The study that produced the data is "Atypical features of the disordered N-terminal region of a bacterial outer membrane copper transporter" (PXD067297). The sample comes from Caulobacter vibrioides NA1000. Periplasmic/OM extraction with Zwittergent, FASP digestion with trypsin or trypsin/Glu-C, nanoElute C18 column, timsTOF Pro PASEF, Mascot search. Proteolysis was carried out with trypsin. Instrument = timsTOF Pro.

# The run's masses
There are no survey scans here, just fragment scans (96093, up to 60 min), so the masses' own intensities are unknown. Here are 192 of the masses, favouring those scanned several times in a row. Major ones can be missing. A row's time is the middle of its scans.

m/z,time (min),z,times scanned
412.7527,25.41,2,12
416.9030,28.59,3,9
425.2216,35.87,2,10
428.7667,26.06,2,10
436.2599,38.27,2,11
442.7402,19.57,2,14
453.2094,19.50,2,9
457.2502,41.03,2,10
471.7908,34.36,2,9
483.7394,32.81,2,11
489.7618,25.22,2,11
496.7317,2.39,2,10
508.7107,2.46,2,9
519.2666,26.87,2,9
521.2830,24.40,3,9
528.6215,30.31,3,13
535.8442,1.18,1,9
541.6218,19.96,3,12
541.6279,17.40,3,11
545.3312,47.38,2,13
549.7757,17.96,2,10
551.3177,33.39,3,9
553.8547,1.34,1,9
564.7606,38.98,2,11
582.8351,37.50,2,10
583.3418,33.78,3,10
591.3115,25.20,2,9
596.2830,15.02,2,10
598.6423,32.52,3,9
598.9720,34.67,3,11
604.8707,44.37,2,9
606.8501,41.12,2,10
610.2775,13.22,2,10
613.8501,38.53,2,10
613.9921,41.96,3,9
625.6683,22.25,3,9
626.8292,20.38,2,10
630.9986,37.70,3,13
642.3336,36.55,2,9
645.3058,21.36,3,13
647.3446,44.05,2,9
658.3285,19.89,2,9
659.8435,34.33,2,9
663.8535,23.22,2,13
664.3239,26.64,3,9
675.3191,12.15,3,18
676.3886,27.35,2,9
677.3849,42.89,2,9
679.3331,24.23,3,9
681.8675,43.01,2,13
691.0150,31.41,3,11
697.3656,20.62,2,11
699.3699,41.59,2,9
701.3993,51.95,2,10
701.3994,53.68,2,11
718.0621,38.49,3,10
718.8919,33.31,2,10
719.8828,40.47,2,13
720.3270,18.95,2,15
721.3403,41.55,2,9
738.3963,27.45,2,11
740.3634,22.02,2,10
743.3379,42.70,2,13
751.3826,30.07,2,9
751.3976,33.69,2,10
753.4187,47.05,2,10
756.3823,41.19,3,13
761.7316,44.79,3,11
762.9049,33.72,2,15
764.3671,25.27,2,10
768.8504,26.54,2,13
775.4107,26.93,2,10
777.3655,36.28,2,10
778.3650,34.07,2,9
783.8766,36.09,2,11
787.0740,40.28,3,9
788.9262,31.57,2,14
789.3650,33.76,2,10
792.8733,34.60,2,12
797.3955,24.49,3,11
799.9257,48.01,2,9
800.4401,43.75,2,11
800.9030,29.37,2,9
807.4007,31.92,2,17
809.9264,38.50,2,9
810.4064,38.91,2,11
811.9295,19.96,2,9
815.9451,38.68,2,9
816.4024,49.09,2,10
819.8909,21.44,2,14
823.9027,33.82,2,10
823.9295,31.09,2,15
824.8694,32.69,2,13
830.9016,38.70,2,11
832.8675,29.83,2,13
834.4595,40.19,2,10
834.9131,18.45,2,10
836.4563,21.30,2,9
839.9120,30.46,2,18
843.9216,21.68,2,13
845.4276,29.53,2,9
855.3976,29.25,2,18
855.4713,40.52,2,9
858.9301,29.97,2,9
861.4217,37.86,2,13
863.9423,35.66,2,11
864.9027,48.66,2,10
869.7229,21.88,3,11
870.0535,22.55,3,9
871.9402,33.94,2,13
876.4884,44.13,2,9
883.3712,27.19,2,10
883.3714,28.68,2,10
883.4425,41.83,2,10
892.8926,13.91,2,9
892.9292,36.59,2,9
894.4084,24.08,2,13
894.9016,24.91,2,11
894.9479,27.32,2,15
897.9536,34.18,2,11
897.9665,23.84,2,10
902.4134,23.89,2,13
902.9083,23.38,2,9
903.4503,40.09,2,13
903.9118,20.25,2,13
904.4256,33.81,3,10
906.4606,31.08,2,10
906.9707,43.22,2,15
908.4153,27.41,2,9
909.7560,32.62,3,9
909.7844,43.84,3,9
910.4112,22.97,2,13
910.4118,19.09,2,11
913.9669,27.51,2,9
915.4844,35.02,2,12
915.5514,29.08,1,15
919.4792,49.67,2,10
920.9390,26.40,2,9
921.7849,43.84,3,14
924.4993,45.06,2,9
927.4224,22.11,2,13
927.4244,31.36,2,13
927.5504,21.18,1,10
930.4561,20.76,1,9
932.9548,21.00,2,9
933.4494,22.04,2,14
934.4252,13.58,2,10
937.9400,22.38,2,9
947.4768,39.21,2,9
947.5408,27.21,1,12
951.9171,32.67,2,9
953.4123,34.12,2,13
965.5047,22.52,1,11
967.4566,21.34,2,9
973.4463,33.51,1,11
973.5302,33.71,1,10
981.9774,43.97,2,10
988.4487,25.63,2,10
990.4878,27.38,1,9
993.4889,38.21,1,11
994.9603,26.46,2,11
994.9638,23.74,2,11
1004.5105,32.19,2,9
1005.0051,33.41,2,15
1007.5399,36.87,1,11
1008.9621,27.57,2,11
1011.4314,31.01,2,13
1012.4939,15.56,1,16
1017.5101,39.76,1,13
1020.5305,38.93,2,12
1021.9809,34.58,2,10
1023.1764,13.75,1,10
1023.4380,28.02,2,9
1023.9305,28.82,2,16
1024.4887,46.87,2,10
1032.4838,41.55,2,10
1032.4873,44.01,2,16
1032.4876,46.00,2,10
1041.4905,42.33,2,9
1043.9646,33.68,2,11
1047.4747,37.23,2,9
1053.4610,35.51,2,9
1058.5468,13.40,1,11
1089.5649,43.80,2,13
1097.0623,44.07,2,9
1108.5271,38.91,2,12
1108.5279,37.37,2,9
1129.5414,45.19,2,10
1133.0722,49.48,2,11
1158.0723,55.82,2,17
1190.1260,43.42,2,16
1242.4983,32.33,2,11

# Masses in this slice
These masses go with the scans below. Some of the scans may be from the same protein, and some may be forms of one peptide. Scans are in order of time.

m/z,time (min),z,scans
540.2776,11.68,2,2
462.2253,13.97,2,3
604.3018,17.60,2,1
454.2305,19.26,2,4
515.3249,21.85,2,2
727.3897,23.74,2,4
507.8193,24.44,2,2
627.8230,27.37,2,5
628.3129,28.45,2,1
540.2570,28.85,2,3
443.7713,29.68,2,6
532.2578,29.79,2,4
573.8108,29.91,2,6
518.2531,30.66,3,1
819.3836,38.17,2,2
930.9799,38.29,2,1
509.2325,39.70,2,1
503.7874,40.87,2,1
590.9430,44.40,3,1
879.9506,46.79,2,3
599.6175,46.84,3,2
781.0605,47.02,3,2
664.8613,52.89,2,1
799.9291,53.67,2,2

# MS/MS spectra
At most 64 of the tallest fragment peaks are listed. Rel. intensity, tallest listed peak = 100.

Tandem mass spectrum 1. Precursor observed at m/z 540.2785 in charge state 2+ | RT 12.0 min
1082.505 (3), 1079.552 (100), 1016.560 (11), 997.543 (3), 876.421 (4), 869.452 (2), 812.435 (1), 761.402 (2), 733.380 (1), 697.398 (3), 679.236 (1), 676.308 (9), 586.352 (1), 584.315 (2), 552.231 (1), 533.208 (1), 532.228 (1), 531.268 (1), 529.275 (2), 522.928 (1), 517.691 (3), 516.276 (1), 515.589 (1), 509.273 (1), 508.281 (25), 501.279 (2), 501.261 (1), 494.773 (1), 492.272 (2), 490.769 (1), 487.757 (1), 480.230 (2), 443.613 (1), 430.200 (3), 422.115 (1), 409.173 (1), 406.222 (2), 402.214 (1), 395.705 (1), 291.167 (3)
Possible identities:
1. RGTDVM(+15.99)LSGK (0.90)
Source protein: Adenosylhomocysteinase (ahcY, Q9ABH0)
Identified fragments: 291.167 [y3]; 430.200 [b4]; 501.279 [a5]; 508.281 [precursor-CH4SO^2]; 529.275 [b5]; 531.268 [precursor-H2O^2]; 586.352 [y6-CH4SO]; 676.308 [b6]; 869.452 [b9-CH4SO]; 876.421 [b8]; 1079.552 [precursor]

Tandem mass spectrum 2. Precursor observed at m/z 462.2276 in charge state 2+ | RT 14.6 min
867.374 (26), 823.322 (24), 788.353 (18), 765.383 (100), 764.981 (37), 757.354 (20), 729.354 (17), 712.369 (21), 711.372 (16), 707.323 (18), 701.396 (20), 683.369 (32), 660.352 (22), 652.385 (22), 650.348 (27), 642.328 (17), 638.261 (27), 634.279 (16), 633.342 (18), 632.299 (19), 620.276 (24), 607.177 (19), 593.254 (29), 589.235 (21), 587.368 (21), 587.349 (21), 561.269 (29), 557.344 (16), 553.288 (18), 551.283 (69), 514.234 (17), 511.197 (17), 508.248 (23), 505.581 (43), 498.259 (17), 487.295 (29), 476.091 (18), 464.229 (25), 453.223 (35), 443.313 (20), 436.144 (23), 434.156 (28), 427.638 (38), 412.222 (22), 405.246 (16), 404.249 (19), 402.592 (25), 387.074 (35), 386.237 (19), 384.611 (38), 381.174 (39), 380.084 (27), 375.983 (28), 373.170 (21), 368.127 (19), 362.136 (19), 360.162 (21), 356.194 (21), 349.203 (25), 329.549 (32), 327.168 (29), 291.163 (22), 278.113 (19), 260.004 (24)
Possible identities:
1. GTDVM(+15.99)LSGK (0.99)
Source protein: Adenosylhomocysteinase (ahcY, Q9ABH0)
Identified fragments: 291.163 [y3]; 373.170 [b4]; 386.237 [y4-H2O]; 404.249 [y4]; 453.223 [precursor-H2O^2]; 551.283 [y5]; 650.348 [y6]; 765.383 [y7]

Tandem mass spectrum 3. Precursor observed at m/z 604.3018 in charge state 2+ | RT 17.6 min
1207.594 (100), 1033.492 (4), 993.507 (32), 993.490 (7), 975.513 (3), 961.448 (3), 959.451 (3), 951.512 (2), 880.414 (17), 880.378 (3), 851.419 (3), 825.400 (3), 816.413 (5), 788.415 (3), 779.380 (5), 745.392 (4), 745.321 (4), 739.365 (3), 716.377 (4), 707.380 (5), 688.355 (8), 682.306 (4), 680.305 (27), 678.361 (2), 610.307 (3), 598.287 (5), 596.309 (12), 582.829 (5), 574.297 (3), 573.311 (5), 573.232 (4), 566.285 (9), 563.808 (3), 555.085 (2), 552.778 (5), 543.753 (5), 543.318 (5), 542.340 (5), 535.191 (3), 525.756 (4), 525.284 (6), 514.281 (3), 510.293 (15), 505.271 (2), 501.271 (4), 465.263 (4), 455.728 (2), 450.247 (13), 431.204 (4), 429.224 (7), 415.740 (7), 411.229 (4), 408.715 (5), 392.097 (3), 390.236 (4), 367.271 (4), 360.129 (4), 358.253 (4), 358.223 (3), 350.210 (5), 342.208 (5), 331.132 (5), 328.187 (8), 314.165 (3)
Possible identities:
1. DVITVDDM(+15.99)RK (0.99)
Source protein: Adenosylhomocysteinase (ahcY, Q9ABH0)
Identified fragments: 328.187 [b3]; 411.229 [b4-H2O]; 450.247 [y3]; 510.293 [b5-H2O]; 680.305 [y5]; 779.380 [y6]; 880.414 [y7]; 993.507 [y8]; 1207.594 [precursor]

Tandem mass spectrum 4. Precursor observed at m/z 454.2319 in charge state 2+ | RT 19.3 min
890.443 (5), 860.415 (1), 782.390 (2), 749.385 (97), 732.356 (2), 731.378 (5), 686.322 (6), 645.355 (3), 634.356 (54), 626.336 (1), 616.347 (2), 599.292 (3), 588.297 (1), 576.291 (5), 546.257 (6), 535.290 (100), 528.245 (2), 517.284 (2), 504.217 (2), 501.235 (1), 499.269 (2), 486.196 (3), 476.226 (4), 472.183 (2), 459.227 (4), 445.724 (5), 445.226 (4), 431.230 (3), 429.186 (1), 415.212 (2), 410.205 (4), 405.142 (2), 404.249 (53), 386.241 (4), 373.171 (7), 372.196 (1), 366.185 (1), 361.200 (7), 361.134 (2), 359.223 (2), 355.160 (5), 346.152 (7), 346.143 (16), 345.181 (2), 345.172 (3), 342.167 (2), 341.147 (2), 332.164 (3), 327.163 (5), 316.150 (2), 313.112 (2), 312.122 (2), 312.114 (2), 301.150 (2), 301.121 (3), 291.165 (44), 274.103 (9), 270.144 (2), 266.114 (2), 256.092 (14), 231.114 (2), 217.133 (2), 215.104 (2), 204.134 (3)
Against scan 2, the neutral mass is about 15.99 Da lighter. Recurring here: scan 2's b4, y3 and y4. Shifted by that mass: that scan's y5 to 535.290, y6 to 634.356, y7 to 749.385.
Possible identities:
1. GTDVMLSGK (0.99)
Source protein: Adenosylhomocysteinase (ahcY, Q9ABH0)
Identified fragments: 204.134 [y2]; 215.104 [int DV]; 231.114 [int VM]; 256.092 [b3-H2O]; 274.103 [b3]; 291.165 [y3]; 316.150 [int TDV]; 332.164 [int MLS]; 346.143 [int DVM]; 355.160 [b4-H2O]; 373.171 [b4]; 386.241 [y4-H2O]; 404.249 [y4]; 431.230 [int VMLS]; 445.226 [precursor-H2O^2]; 459.227 [int DVML]; 486.196 [b5-H2O]; 517.284 [y5-H2O]; 535.290 [y5]; 616.347 [y6-H2O]; 634.356 [y6]; 686.322 [b7-H2O]; 731.378 [y7-H2O]; 732.356 [y7-NH3]; 749.385 [y7]

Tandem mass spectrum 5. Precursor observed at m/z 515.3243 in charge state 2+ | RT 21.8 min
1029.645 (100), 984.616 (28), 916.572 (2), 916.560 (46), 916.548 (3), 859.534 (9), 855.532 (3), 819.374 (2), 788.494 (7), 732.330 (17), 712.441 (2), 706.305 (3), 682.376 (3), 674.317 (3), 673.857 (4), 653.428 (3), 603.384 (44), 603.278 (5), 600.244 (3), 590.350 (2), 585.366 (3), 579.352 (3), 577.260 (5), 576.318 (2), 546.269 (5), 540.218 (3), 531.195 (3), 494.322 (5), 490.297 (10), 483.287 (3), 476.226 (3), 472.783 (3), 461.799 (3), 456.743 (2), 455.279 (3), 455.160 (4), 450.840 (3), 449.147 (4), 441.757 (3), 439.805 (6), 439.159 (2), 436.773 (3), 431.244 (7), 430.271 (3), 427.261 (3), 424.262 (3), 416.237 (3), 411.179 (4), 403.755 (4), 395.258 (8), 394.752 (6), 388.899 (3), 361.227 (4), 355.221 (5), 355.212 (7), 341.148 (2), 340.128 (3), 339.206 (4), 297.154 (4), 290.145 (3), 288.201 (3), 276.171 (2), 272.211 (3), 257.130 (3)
Possible identities:
1. LGAK(+57.02)LTTLR (0.90)
Source protein: Adenosylhomocysteinase (ahcY, Q9ABH0)
Identified fragments: 288.201 [y2]; 394.752 [y6^2]; 427.261 [b4]; 430.271 [y7^2]; 490.297 [y4]; 585.366 [y5-H2O]; 603.384 [y5]; 788.494 [y6]; 855.532 [b8]; 859.534 [y7]; 916.560 [y8]; 1029.645 [precursor]

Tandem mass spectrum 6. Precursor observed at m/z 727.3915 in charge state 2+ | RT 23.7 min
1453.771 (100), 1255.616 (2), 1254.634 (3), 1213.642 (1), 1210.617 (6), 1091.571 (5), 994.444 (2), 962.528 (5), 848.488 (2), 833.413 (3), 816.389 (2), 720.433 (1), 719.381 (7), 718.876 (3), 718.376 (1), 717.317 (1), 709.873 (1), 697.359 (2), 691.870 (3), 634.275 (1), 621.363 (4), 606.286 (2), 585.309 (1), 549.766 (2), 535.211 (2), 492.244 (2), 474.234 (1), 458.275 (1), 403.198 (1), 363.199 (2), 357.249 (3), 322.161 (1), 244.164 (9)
Possible identities:
1. AKYENQVYTLPK (0.99)
Source protein: Adenosylhomocysteinase (ahcY, Q9ABH0)
Identified fragments: 244.164 [y2]; 357.249 [y3]; 363.199 [b3]; 474.234 [b4-H2O]; 492.244 [b4]; 535.211 [int YENQ]; 606.286 [b5]; 621.363 [y5]; 691.870 [y11^2]; 717.317 [b6-NH3]; 718.376 [precursor-H2O^2]; 718.876 [precursor-NH3^2]; 720.433 [y6]; 816.389 [b7-NH3]; 833.413 [b7]; 848.488 [y7]; 962.528 [y8]; 1091.571 [y9]; 1210.617 [b10]; 1254.634 [y10]; 1453.771 [precursor]

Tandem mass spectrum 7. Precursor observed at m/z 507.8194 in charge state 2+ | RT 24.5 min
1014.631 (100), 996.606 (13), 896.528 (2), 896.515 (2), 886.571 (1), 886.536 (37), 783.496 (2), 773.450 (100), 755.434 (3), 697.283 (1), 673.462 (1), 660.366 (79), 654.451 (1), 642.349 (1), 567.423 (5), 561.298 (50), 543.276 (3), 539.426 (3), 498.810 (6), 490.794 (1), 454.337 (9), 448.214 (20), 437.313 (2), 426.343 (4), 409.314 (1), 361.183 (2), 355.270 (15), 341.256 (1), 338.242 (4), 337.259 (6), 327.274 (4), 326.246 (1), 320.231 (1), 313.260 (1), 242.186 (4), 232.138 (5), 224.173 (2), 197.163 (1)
Possible identities:
1. KLIVLSEGR (0.99)
Source protein: Adenosylhomocysteinase (ahcY, Q9ABH0)
Identified fragments: 224.173 [b2-H2O]; 232.138 [y2]; 242.186 [b2]; 326.246 [int LIV]; 327.274 [a3]; 337.259 [b3-H2O]; 338.242 [b3-NH3]; 355.270 [b3]; 361.183 [y3]; 426.343 [a4]; 437.313 [b4-NH3]; 448.214 [y4]; 454.337 [b4]; 498.810 [precursor-H2O^2]; 539.426 [a5]; 561.298 [y5]; 567.423 [b5]; 642.349 [y6-H2O]; 654.451 [b6]; 660.366 [y6]; 755.434 [y7-H2O]; 773.450 [y7]; 783.496 [b7]; 886.536 [y8]; 1014.631 [precursor]

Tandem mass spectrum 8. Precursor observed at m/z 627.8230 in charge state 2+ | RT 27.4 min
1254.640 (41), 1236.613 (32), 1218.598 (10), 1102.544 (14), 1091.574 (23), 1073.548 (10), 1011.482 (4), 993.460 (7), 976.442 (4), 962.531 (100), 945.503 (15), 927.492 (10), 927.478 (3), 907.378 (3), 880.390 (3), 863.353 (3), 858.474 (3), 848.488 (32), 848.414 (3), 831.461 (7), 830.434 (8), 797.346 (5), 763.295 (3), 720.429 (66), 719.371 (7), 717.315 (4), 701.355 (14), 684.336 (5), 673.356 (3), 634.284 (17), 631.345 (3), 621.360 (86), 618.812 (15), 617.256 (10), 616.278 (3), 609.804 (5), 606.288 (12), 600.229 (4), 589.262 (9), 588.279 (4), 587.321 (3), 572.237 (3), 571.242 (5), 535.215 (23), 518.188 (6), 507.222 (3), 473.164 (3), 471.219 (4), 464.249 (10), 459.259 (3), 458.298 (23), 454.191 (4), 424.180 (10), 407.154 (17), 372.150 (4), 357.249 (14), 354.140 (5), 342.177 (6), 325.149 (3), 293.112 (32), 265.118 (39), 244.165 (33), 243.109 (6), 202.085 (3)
Compared with scan 6, the neutral mass is about 199.14 Da lighter. Shared peaks include scan 6's y2, y3, y5, y6, y7, y8 and y9. Moved by the same mass: scan 6's b4 to 293.112 (b2 here), b5 to 407.154 (b3 here), b7 to 634.284 (b5 here), b10 to 1011.482 (b8 here).
Possible identities:
1. YENQVYTLPK (0.99)
Source protein: Adenosylhomocysteinase (ahcY, Q9ABH0)
Identified fragments: 243.109 [int NQ]; 244.165 [y2]; 265.118 [a2]; 293.112 [b2]; 342.177 [int NQV]; 354.140 [int ENQ-H2O]; 357.249 [y3]; 372.150 [int ENQ]; 407.154 [b3]; 458.298 [y4]; 471.219 [int ENQV]; 507.222 [a4]; 518.188 [b4-NH3]; 535.215 [b4]; 606.288 [a5]; 616.278 [b5-H2O]; 617.256 [b5-NH3]; 618.812 [precursor-H2O^2]; 621.360 [y5]; 634.284 [b5]; 720.429 [y6]; 797.346 [b6]; 831.461 [y7-NH3]; 848.488 [y7]; 880.390 [b7-H2O]; 945.503 [y8-NH3]; 962.531 [y8]; 993.460 [b8-H2O]; 1011.482 [b8]; 1091.574 [y9]; 1254.640 [precursor]

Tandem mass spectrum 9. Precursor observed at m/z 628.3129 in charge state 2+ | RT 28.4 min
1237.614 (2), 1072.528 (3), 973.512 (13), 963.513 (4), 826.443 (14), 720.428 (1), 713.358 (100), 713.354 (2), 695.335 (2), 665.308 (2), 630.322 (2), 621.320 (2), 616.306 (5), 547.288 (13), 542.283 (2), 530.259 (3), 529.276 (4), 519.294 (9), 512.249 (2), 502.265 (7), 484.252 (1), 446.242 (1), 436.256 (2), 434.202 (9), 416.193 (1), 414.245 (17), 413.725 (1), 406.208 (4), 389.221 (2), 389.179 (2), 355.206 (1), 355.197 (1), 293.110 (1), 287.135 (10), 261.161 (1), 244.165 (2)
Possible identities:
1. YEN(+0.98)QVYTLPK (0.25)
2. YENQ(+0.98)VYTLPK (0.20)
The peaks do not settle the modification site.
Source protein: Adenosylhomocysteinase (ahcY, Q9ABH0), if the peptide is right
Identified fragments for the first candidate: 244.165 [y2]; 293.110 [b2]; 720.428 [y6]; 963.513 [y8]

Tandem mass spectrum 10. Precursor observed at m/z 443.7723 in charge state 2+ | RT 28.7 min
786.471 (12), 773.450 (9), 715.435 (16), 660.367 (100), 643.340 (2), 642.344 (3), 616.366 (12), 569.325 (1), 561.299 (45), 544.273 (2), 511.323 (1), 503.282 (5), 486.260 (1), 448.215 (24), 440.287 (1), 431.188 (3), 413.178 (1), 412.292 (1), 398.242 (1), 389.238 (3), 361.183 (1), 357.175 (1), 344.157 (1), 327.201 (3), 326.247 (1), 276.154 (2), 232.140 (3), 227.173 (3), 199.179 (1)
Against scan 7, the neutral mass is about 128.09 Da lighter. Shared peaks include that scan's y2, y3, y4, y5, y6 and y7. Shifted by that mass: that scan's b3 to 227.173 (b2 here), b4 to 326.247 (b3 here).
Possible identities:
1. LIVLSEGR (0.99)
Source protein: Adenosylhomocysteinase (ahcY, Q9ABH0)
Identified fragments: 199.179 [a2]; 227.173 [b2]; 232.140 [y2]; 326.247 [b3]; 344.157 [y3-NH3]; 361.183 [y3]; 431.188 [y4-NH3]; 448.215 [y4]; 544.273 [y5-NH3]; 561.299 [y5]; 643.340 [y6-NH3]; 660.367 [y6]; 773.450 [y7]
Likely interfering peptide: VAVLNIEK (2+), giving 276.154 [y2]; 389.238 [y3]; 503.282 [y4]; 616.366 [y5]; 715.435 [y6]; 786.471 [y7]

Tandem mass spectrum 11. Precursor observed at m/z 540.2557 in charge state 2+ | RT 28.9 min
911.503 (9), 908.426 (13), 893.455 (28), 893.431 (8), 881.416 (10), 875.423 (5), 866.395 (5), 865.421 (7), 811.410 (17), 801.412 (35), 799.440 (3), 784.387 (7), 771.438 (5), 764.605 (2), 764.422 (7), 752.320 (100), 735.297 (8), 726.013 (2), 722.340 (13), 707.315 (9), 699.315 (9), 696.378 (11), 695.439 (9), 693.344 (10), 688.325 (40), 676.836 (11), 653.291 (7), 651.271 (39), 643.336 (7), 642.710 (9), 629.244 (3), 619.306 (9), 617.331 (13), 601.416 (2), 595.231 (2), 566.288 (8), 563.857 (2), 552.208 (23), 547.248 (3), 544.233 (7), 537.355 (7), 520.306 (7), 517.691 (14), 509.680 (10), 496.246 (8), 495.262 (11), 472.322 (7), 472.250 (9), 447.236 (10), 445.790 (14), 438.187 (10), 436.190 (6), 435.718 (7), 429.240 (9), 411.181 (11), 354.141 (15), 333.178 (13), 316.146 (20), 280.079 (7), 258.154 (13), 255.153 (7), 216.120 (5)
Compared with scan 3, this peptide measures about 128.09 Da lighter. Moved by the same mass: scan 3's y5 to 552.208 (y4 here), y7 to 752.320 (y6 here), y8 to 865.421 (y7 here).
Possible identities:
1. DVITVDDM(+15.99)R (0.99)
Source protein: Adenosylhomocysteinase (ahcY, Q9ABH0)
Identified fragments: 429.240 [b4]; 552.208 [y4]; 643.336 [b6]; 651.271 [y5]; 688.325 [y6-CH4SO]; 735.297 [y6-NH3]; 752.320 [y6]; 801.412 [y7-CH4SO]; 865.421 [y7]

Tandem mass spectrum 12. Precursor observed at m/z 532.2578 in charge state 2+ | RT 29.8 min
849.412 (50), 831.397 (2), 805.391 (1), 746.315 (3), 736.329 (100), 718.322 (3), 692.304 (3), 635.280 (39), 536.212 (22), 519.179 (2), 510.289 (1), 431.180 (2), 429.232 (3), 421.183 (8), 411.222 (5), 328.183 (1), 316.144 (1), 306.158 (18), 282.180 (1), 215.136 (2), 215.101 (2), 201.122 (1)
Compared with scan 11, the neutral mass is about 16.00 Da lighter. The peaks in common include scan 11's b4. Shifted by that mass: that scan's y4 to 536.212, y5 to 635.280, y6 to 736.329, y7 to 849.412.
Possible identities:
1. DVITVDDMR (0.99)
Source protein: Adenosylhomocysteinase (ahcY, Q9ABH0)
Identified fragments: 201.122 [int TV]; 215.101 [b2]; 215.136 [int IT]; 306.158 [y2]; 328.183 [b3]; 411.222 [b4-H2O]; 421.183 [y3]; 429.232 [b4]; 510.289 [b5-H2O]; 519.179 [y4-NH3]; 536.212 [y4]; 635.280 [y5]; 718.322 [y6-H2O]; 736.329 [y6]; 831.397 [y7-H2O]; 849.412 [y7]

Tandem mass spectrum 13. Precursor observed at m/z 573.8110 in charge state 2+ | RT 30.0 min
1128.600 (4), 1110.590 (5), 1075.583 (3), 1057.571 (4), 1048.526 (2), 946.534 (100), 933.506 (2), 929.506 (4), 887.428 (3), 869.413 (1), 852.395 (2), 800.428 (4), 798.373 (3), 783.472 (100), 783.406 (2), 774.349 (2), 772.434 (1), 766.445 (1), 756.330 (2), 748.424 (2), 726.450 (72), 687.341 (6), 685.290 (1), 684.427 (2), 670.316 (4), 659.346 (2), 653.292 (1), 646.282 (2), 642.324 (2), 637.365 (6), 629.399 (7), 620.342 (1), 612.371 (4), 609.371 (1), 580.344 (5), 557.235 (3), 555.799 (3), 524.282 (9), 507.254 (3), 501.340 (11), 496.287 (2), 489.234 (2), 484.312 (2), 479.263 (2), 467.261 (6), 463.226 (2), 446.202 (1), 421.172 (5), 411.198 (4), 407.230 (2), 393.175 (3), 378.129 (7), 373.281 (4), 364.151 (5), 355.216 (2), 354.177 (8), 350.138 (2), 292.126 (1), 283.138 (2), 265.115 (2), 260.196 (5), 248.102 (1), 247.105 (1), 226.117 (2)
Possible identities:
1. AEYGPQQILK (0.99)
Source protein: Adenosylhomocysteinase (ahcY, Q9ABH0)
Identified fragments: 226.117 [int PQ]; 260.196 [y2]; 283.138 [int GPQ]; 350.138 [int EYG]; 354.177 [int PQQ]; 355.216 [y6-NH3^2]; 364.151 [b3]; 373.281 [y3]; 393.175 [a4]; 411.198 [int GPQQ]; 421.172 [b4]; 446.202 [int YGPQ]; 467.261 [int PQQI]; 484.312 [y4-NH3]; 501.340 [y4]; 580.344 [int PQQIL]; 612.371 [y5-NH3]; 629.399 [y5]; 646.282 [b6]; 726.450 [y6]; 756.330 [b7-H2O]; 766.445 [y7-NH3]; 774.349 [b7]; 783.472 [y7]; 869.413 [b8-H2O]; 887.428 [b8]; 929.506 [y8-NH3]; 946.534 [y8]; 1057.571 [y9-H2O]; 1075.583 [y9]

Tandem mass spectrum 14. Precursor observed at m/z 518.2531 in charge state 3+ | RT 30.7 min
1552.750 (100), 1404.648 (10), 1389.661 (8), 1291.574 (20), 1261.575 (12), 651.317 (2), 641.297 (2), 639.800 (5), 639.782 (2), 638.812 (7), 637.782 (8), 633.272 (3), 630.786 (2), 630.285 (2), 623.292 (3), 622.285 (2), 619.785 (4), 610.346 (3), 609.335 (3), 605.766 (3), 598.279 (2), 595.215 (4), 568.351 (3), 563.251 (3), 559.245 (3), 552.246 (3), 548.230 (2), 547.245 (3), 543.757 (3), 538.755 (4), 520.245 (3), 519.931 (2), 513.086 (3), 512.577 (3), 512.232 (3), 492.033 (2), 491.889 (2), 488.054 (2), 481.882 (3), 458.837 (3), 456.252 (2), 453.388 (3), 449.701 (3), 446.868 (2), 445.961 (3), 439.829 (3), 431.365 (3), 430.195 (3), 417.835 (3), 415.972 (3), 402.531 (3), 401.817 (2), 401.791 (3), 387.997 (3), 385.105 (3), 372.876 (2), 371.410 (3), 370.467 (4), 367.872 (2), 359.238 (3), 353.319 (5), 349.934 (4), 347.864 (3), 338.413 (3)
Possible identities:
1. YLAEKPGFYSAIR with a calcium ion in place of two protons (+37.947 Da) (unlocalised) (0.30)
Source protein: Adenosylhomocysteinase (ahcY, Q9ABH0), if the peptide is right
Identified fragments: 359.238 [y3]; 512.577 [precursor-NH3^3]; 609.335 [y5]; 630.285 [y11-NH3^2]; 630.786 [y11-NH3^2 13C]; 633.272 [b11^2]; 638.812 [y11^2]; 1389.661 [y12]

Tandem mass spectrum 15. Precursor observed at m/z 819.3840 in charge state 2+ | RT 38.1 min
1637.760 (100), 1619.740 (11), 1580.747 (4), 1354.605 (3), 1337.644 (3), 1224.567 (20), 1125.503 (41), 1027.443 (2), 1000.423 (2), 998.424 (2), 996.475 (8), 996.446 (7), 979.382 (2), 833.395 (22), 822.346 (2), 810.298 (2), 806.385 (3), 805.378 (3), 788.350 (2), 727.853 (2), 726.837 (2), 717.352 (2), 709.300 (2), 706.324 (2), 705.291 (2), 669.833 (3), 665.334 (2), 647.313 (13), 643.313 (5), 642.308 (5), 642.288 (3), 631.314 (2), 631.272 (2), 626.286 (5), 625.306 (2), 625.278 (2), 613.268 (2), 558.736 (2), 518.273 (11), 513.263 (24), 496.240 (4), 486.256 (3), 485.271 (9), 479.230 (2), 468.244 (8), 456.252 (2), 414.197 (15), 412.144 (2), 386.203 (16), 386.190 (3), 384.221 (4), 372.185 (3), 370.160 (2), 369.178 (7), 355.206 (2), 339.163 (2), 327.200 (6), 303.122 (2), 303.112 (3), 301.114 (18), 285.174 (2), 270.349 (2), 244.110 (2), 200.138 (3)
Possible identities:
1. GENLVEYWEYAHK (0.99)
Source protein: Adenosylhomocysteinase (ahcY, Q9ABH0)
Identified fragments: 301.114 [b3]; 327.200 [int NLV]; 355.206 [y3]; 386.203 [a4]; 414.197 [b4]; 485.271 [a5]; 496.240 [b5-NH3]; 513.263 [b5]; 518.273 [y4]; 625.278 [b6-NH3]; 642.308 [b6]; 647.313 [y5]; 717.352 [y11-H2O^2]; 788.350 [b7-NH3]; 805.378 [b7]; 833.395 [y6]; 996.446 [y7]; 1125.503 [y8]; 1224.567 [y9]; 1337.644 [y10]; 1354.605 [b11]; 1580.747 [y12]; 1637.760 [precursor]

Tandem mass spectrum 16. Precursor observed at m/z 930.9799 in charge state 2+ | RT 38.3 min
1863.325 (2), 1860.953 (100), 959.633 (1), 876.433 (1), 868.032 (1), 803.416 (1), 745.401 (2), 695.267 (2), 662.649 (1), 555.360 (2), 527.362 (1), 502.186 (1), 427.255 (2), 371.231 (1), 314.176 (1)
Possible identities:
1. KEIAIAETEMPGLMATR (0.90)
Source protein: Adenosylhomocysteinase (ahcY, Q9ABH0)
Identified fragments: 371.231 [b3]; 555.360 [b5]; 745.401 [y7]; 876.433 [y8]; 1860.953 [precursor]

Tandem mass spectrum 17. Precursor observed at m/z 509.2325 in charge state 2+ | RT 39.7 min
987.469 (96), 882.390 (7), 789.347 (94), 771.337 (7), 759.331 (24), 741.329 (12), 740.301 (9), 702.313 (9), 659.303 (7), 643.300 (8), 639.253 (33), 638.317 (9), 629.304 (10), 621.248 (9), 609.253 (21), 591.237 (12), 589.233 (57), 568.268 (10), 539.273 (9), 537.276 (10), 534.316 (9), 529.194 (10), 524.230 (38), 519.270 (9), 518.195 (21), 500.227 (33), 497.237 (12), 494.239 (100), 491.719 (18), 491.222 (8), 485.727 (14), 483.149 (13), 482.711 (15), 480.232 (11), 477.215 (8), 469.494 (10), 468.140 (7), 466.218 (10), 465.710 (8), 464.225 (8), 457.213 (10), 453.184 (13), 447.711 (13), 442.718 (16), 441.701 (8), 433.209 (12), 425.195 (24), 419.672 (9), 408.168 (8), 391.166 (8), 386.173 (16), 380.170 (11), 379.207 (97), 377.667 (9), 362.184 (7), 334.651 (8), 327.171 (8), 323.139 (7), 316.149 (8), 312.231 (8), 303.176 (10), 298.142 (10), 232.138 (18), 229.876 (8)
Possible identities:
1. DISLADFGR with an aluminium ion in place of three protons (+23.958 Da) (unlocalised) (0.90)
Source protein: Adenosylhomocysteinase (ahcY, Q9ABH0)
Identified fragments: 232.138 [y2]; 298.142 [b3-H2O]; 316.149 [b3]; 362.184 [y3-NH3]; 379.207 [y3]; 386.173 [y7-H2O^2]; 442.718 [y8-H2O^2]; 500.227 [precursor-H2O^2]; 518.195 [y4]; 589.233 [y5]; 621.248 [b6-H2O]; 639.253 [b6]; 702.313 [y6]; 771.337 [y7-H2O]; 789.347 [y7]

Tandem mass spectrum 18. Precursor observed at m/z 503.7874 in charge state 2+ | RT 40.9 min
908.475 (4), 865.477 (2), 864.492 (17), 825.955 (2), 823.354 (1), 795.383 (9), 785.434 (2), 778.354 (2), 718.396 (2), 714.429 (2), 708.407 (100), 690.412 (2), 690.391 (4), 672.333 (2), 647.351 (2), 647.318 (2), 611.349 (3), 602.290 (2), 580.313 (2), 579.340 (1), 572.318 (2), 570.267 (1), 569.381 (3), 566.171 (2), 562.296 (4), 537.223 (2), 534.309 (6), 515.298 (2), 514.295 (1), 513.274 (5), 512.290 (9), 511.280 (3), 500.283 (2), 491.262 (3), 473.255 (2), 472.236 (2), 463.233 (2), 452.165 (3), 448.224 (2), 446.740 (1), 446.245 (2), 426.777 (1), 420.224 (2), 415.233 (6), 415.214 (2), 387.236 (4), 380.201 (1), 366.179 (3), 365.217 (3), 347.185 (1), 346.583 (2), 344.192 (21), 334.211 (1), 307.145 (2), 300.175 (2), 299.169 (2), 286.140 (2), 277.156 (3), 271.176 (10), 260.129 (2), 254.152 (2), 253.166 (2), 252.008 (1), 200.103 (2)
Possible identities:
1. AAGVPVFAFK (0.99)
Source protein: Adenosylhomocysteinase (ahcY, Q9ABH0)
Identified fragments: 200.103 [b3]; 271.176 [a4]; 277.156 [y2-NH3]; 299.169 [b4]; 365.217 [y3]; 366.179 [int FAF]; 415.233 [int PVFA]; 512.290 [y4]; 611.349 [y5]; 708.407 [y6]; 864.492 [y8]

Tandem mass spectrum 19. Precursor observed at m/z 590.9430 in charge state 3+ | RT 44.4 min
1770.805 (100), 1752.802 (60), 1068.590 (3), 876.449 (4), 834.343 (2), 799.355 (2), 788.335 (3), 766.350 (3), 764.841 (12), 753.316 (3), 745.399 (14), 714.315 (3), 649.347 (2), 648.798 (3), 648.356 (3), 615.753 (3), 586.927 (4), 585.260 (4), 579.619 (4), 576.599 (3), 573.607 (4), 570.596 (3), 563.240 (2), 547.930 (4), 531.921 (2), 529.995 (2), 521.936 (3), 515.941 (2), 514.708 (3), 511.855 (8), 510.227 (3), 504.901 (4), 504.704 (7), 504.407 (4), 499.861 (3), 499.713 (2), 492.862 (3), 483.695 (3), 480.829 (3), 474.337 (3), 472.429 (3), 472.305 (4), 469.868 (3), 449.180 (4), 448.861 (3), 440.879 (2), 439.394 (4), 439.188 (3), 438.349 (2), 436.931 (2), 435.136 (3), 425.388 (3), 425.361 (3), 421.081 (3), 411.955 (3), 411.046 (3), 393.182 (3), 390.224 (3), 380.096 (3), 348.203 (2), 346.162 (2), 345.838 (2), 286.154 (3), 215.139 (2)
Possible identities:
1. EIAIAETEMPGLMATR, carrying a potassium ion in place of a proton (+37.956 Da) at an undetermined site (0.40)
Source protein: Adenosylhomocysteinase (ahcY, Q9ABH0), if the peptide is right
Identified fragments: 215.139 [a2]; 547.930 [y15^3]; 585.260 [precursor-NH3^3]; 648.356 [y6]; 745.399 [y7]; 764.841 [y14^2]; 766.350 [b7]; 876.449 [y8]

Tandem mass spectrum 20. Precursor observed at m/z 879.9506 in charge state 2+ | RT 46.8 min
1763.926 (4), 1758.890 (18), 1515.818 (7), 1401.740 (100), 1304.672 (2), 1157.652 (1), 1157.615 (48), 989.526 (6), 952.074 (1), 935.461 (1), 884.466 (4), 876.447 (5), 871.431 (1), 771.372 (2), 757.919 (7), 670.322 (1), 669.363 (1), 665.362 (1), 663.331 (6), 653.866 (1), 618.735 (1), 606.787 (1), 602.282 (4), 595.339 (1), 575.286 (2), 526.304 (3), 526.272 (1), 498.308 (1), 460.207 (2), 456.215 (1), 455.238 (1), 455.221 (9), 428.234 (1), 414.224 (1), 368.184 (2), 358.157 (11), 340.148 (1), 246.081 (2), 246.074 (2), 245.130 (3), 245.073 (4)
Possible identities:
1. DELPFPAINVNDSVTK (0.90)
Source protein: Adenosylhomocysteinase (ahcY, Q9ABH0)
Identified fragments: 245.073 [b2]; 245.130 [int PF]; 340.148 [b3-H2O]; 358.157 [b3]; 455.221 [b4]; 526.304 [int PFPAI]; 602.282 [b5]; 663.331 [y6]; 757.919 [y14^2]; 871.431 [precursor-NH3^2]; 876.447 [y8]; 989.526 [y9]; 1157.615 [y11]; 1304.672 [y12]; 1401.740 [y13]; 1758.890 [precursor]

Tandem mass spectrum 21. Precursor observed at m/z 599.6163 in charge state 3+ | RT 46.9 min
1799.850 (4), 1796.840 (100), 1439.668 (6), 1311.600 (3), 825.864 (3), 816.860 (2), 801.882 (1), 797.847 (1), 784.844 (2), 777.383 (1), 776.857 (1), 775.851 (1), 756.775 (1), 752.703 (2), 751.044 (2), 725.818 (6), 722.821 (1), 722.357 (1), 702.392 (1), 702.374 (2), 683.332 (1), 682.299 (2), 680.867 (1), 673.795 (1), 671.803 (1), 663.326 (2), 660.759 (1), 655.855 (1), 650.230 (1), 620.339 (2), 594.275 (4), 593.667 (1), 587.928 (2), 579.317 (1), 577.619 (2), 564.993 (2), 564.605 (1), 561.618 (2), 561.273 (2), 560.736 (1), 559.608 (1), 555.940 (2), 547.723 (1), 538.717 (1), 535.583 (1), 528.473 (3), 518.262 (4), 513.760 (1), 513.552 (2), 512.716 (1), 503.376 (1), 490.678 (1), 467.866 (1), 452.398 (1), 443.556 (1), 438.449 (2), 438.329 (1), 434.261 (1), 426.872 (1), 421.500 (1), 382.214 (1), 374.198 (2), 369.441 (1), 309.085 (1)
Possible identities: unknown

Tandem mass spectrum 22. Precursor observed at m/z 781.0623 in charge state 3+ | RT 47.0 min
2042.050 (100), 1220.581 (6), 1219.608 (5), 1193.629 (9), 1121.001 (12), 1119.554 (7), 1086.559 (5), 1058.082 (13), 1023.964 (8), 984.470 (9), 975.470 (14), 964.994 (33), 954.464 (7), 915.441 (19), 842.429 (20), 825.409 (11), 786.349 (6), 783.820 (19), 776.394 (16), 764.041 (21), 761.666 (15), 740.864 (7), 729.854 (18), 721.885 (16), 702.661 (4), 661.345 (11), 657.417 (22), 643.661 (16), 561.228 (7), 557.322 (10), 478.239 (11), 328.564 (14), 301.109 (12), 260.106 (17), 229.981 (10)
Possible identities:
1. NNAIVC(+57.02)NIGHFDSEIQIAGLR (0.90)
Source protein: Adenosylhomocysteinase (ahcY, Q9ABH0)
Identified fragments: 657.417 [y6]; 721.885 [y13^2]; 786.349 [b7]; 915.441 [y16^2]; 954.464 [b17-H2O^2]; 964.994 [y17^2]; 2042.050 [y18]

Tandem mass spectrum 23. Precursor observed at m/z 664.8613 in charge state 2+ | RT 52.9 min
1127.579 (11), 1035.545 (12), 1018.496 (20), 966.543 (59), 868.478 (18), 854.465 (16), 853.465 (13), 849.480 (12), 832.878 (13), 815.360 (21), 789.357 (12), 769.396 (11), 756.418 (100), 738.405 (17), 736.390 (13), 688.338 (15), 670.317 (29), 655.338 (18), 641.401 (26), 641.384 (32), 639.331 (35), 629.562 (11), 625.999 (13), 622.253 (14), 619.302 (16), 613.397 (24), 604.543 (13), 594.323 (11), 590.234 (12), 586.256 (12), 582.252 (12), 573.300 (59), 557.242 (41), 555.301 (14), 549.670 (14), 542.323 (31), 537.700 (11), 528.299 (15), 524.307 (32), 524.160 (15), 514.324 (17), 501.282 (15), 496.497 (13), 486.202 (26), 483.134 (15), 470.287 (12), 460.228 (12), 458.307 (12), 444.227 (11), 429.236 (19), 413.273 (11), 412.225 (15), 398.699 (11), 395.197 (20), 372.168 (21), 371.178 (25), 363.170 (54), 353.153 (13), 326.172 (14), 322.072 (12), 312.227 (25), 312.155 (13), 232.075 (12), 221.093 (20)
Possible identities:
1. VIVTEVDPIC(+57.02)AL (0.99)
Source protein: Adenosylhomocysteinase (ahcY, Q9ABH0)
Identified fragments: 312.155 [int VDP]; 312.227 [b3]; 326.172 [int DPI]; 363.170 [y3]; 413.273 [b4]; 429.236 [int VTEV]; 486.202 [int DPIC(+57.02)]; 514.324 [a5]; 524.307 [b5-H2O]; 542.323 [b5]; 573.300 [y5]; 641.384 [b6]; 670.317 [y6-H2O]; 688.338 [y6]; 738.405 [b7-H2O]; 756.418 [b7]; 769.396 [y7-H2O]; 853.465 [b8]; 966.543 [b9]

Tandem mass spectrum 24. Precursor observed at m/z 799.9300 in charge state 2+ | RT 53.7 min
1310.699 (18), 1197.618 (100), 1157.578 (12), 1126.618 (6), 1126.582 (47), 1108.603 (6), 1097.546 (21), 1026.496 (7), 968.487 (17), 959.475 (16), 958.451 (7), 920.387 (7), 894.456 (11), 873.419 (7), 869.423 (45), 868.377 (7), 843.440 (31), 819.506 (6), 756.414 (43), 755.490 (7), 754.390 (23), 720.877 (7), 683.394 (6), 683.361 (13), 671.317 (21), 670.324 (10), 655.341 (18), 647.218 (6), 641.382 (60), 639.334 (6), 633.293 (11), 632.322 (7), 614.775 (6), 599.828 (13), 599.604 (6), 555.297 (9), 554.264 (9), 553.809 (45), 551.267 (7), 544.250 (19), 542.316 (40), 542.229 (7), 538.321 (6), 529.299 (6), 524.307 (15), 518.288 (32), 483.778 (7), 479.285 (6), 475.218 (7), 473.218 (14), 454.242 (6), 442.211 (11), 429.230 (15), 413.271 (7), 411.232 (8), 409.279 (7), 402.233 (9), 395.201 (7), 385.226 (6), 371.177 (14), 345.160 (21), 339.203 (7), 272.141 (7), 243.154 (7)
Compared with scan 23, the neutral mass is about 270.14 Da heavier. The peaks in common include scan 23's b4, b5, b6 and b7. Moved by the same mass: that scan's y3 to 633.293 (y6 here), y5 to 843.440 (y8 here).
Possible identities:
1. VIVTEVDPIC(+57.02)ALQAA (0.99)
Source protein: Adenosylhomocysteinase (ahcY, Q9ABH0)
Identified fragments: 345.160 [int IC(+57.02)A]; 402.233 [y4]; 413.271 [b4]; 429.230 [int VTEV]; 442.211 [int PIC(+57.02)A]; 473.218 [int C(+57.02)ALQ]; 524.307 [b5-H2O]; 542.316 [b5]; 555.297 [int PIC(+57.02)AL]; 633.293 [y6]; 641.382 [b6]; 756.414 [b7]; 843.440 [y8]; 958.451 [y9]; 1126.582 [b10]; 1197.618 [b11]; 1310.699 [b12]

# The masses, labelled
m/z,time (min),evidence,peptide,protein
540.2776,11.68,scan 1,RGTDVM(+15.99)LSGK,ahcY
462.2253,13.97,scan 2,GTDVM(+15.99)LSGK,ahcY
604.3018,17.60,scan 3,DVITVDDM(+15.99)RK,ahcY
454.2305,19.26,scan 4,GTDVMLSGK,ahcY
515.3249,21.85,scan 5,LGAK(+57.02)LTTLR,ahcY
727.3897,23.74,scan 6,AKYENQVYTLPK,ahcY
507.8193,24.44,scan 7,KLIVLSEGR,ahcY
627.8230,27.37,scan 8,YENQVYTLPK,ahcY
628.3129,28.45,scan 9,YEN(+0.98)QVYTLPK (only a guess),"ahcY, if the peptide is right"
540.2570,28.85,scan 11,DVITVDDM(+15.99)R,ahcY
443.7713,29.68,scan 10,LIVLSEGR,ahcY
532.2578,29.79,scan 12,DVITVDDMR,ahcY
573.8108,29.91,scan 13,AEYGPQQILK,ahcY
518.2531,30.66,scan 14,"YLAEKPGFYSAIR and a calcium ion in place of two protons (+37.947 Da), position not fixed by the fragments (only a guess)","ahcY, if the peptide is right"
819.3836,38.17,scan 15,GENLVEYWEYAHK,ahcY
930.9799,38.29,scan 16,KEIAIAETEMPGLMATR,ahcY
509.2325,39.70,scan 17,"DISLADFGR plus an aluminium ion in place of three protons (+23.958 Da), site not determined",ahcY
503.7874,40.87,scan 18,AAGVPVFAFK,ahcY
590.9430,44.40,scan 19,"EIAIAETEMPGLMATR and a potassium ion in place of a proton (+37.956 Da), position not fixed by the fragments (only a guess)","ahcY, if the peptide is right"
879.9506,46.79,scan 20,DELPFPAINVNDSVTK,ahcY
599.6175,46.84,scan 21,not assigned,-
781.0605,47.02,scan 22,NNAIVC(+57.02)NIGHFDSEIQIAGLR,ahcY
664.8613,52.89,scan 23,VIVTEVDPIC(+57.02)AL,ahcY
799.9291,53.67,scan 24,VIVTEVDPIC(+57.02)ALQAA,ahcY

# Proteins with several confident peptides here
- Scans 1, 2, 3, 4, 5, 6, 7, 8, 10, 11, 12, 13, 15, 16, 17, 18, 20, 22, 23 and 24: 18 peptides of Adenosylhomocysteinase (ahcY, Q9ABH0). These scans cover residues 8-43, 91-113, 204-219, 238-247, 272-286, 313-322, 325-345, 366-374, 408-419 and 433-441 of its 463 residues. Scans 9, 14 and 19 may belong here too.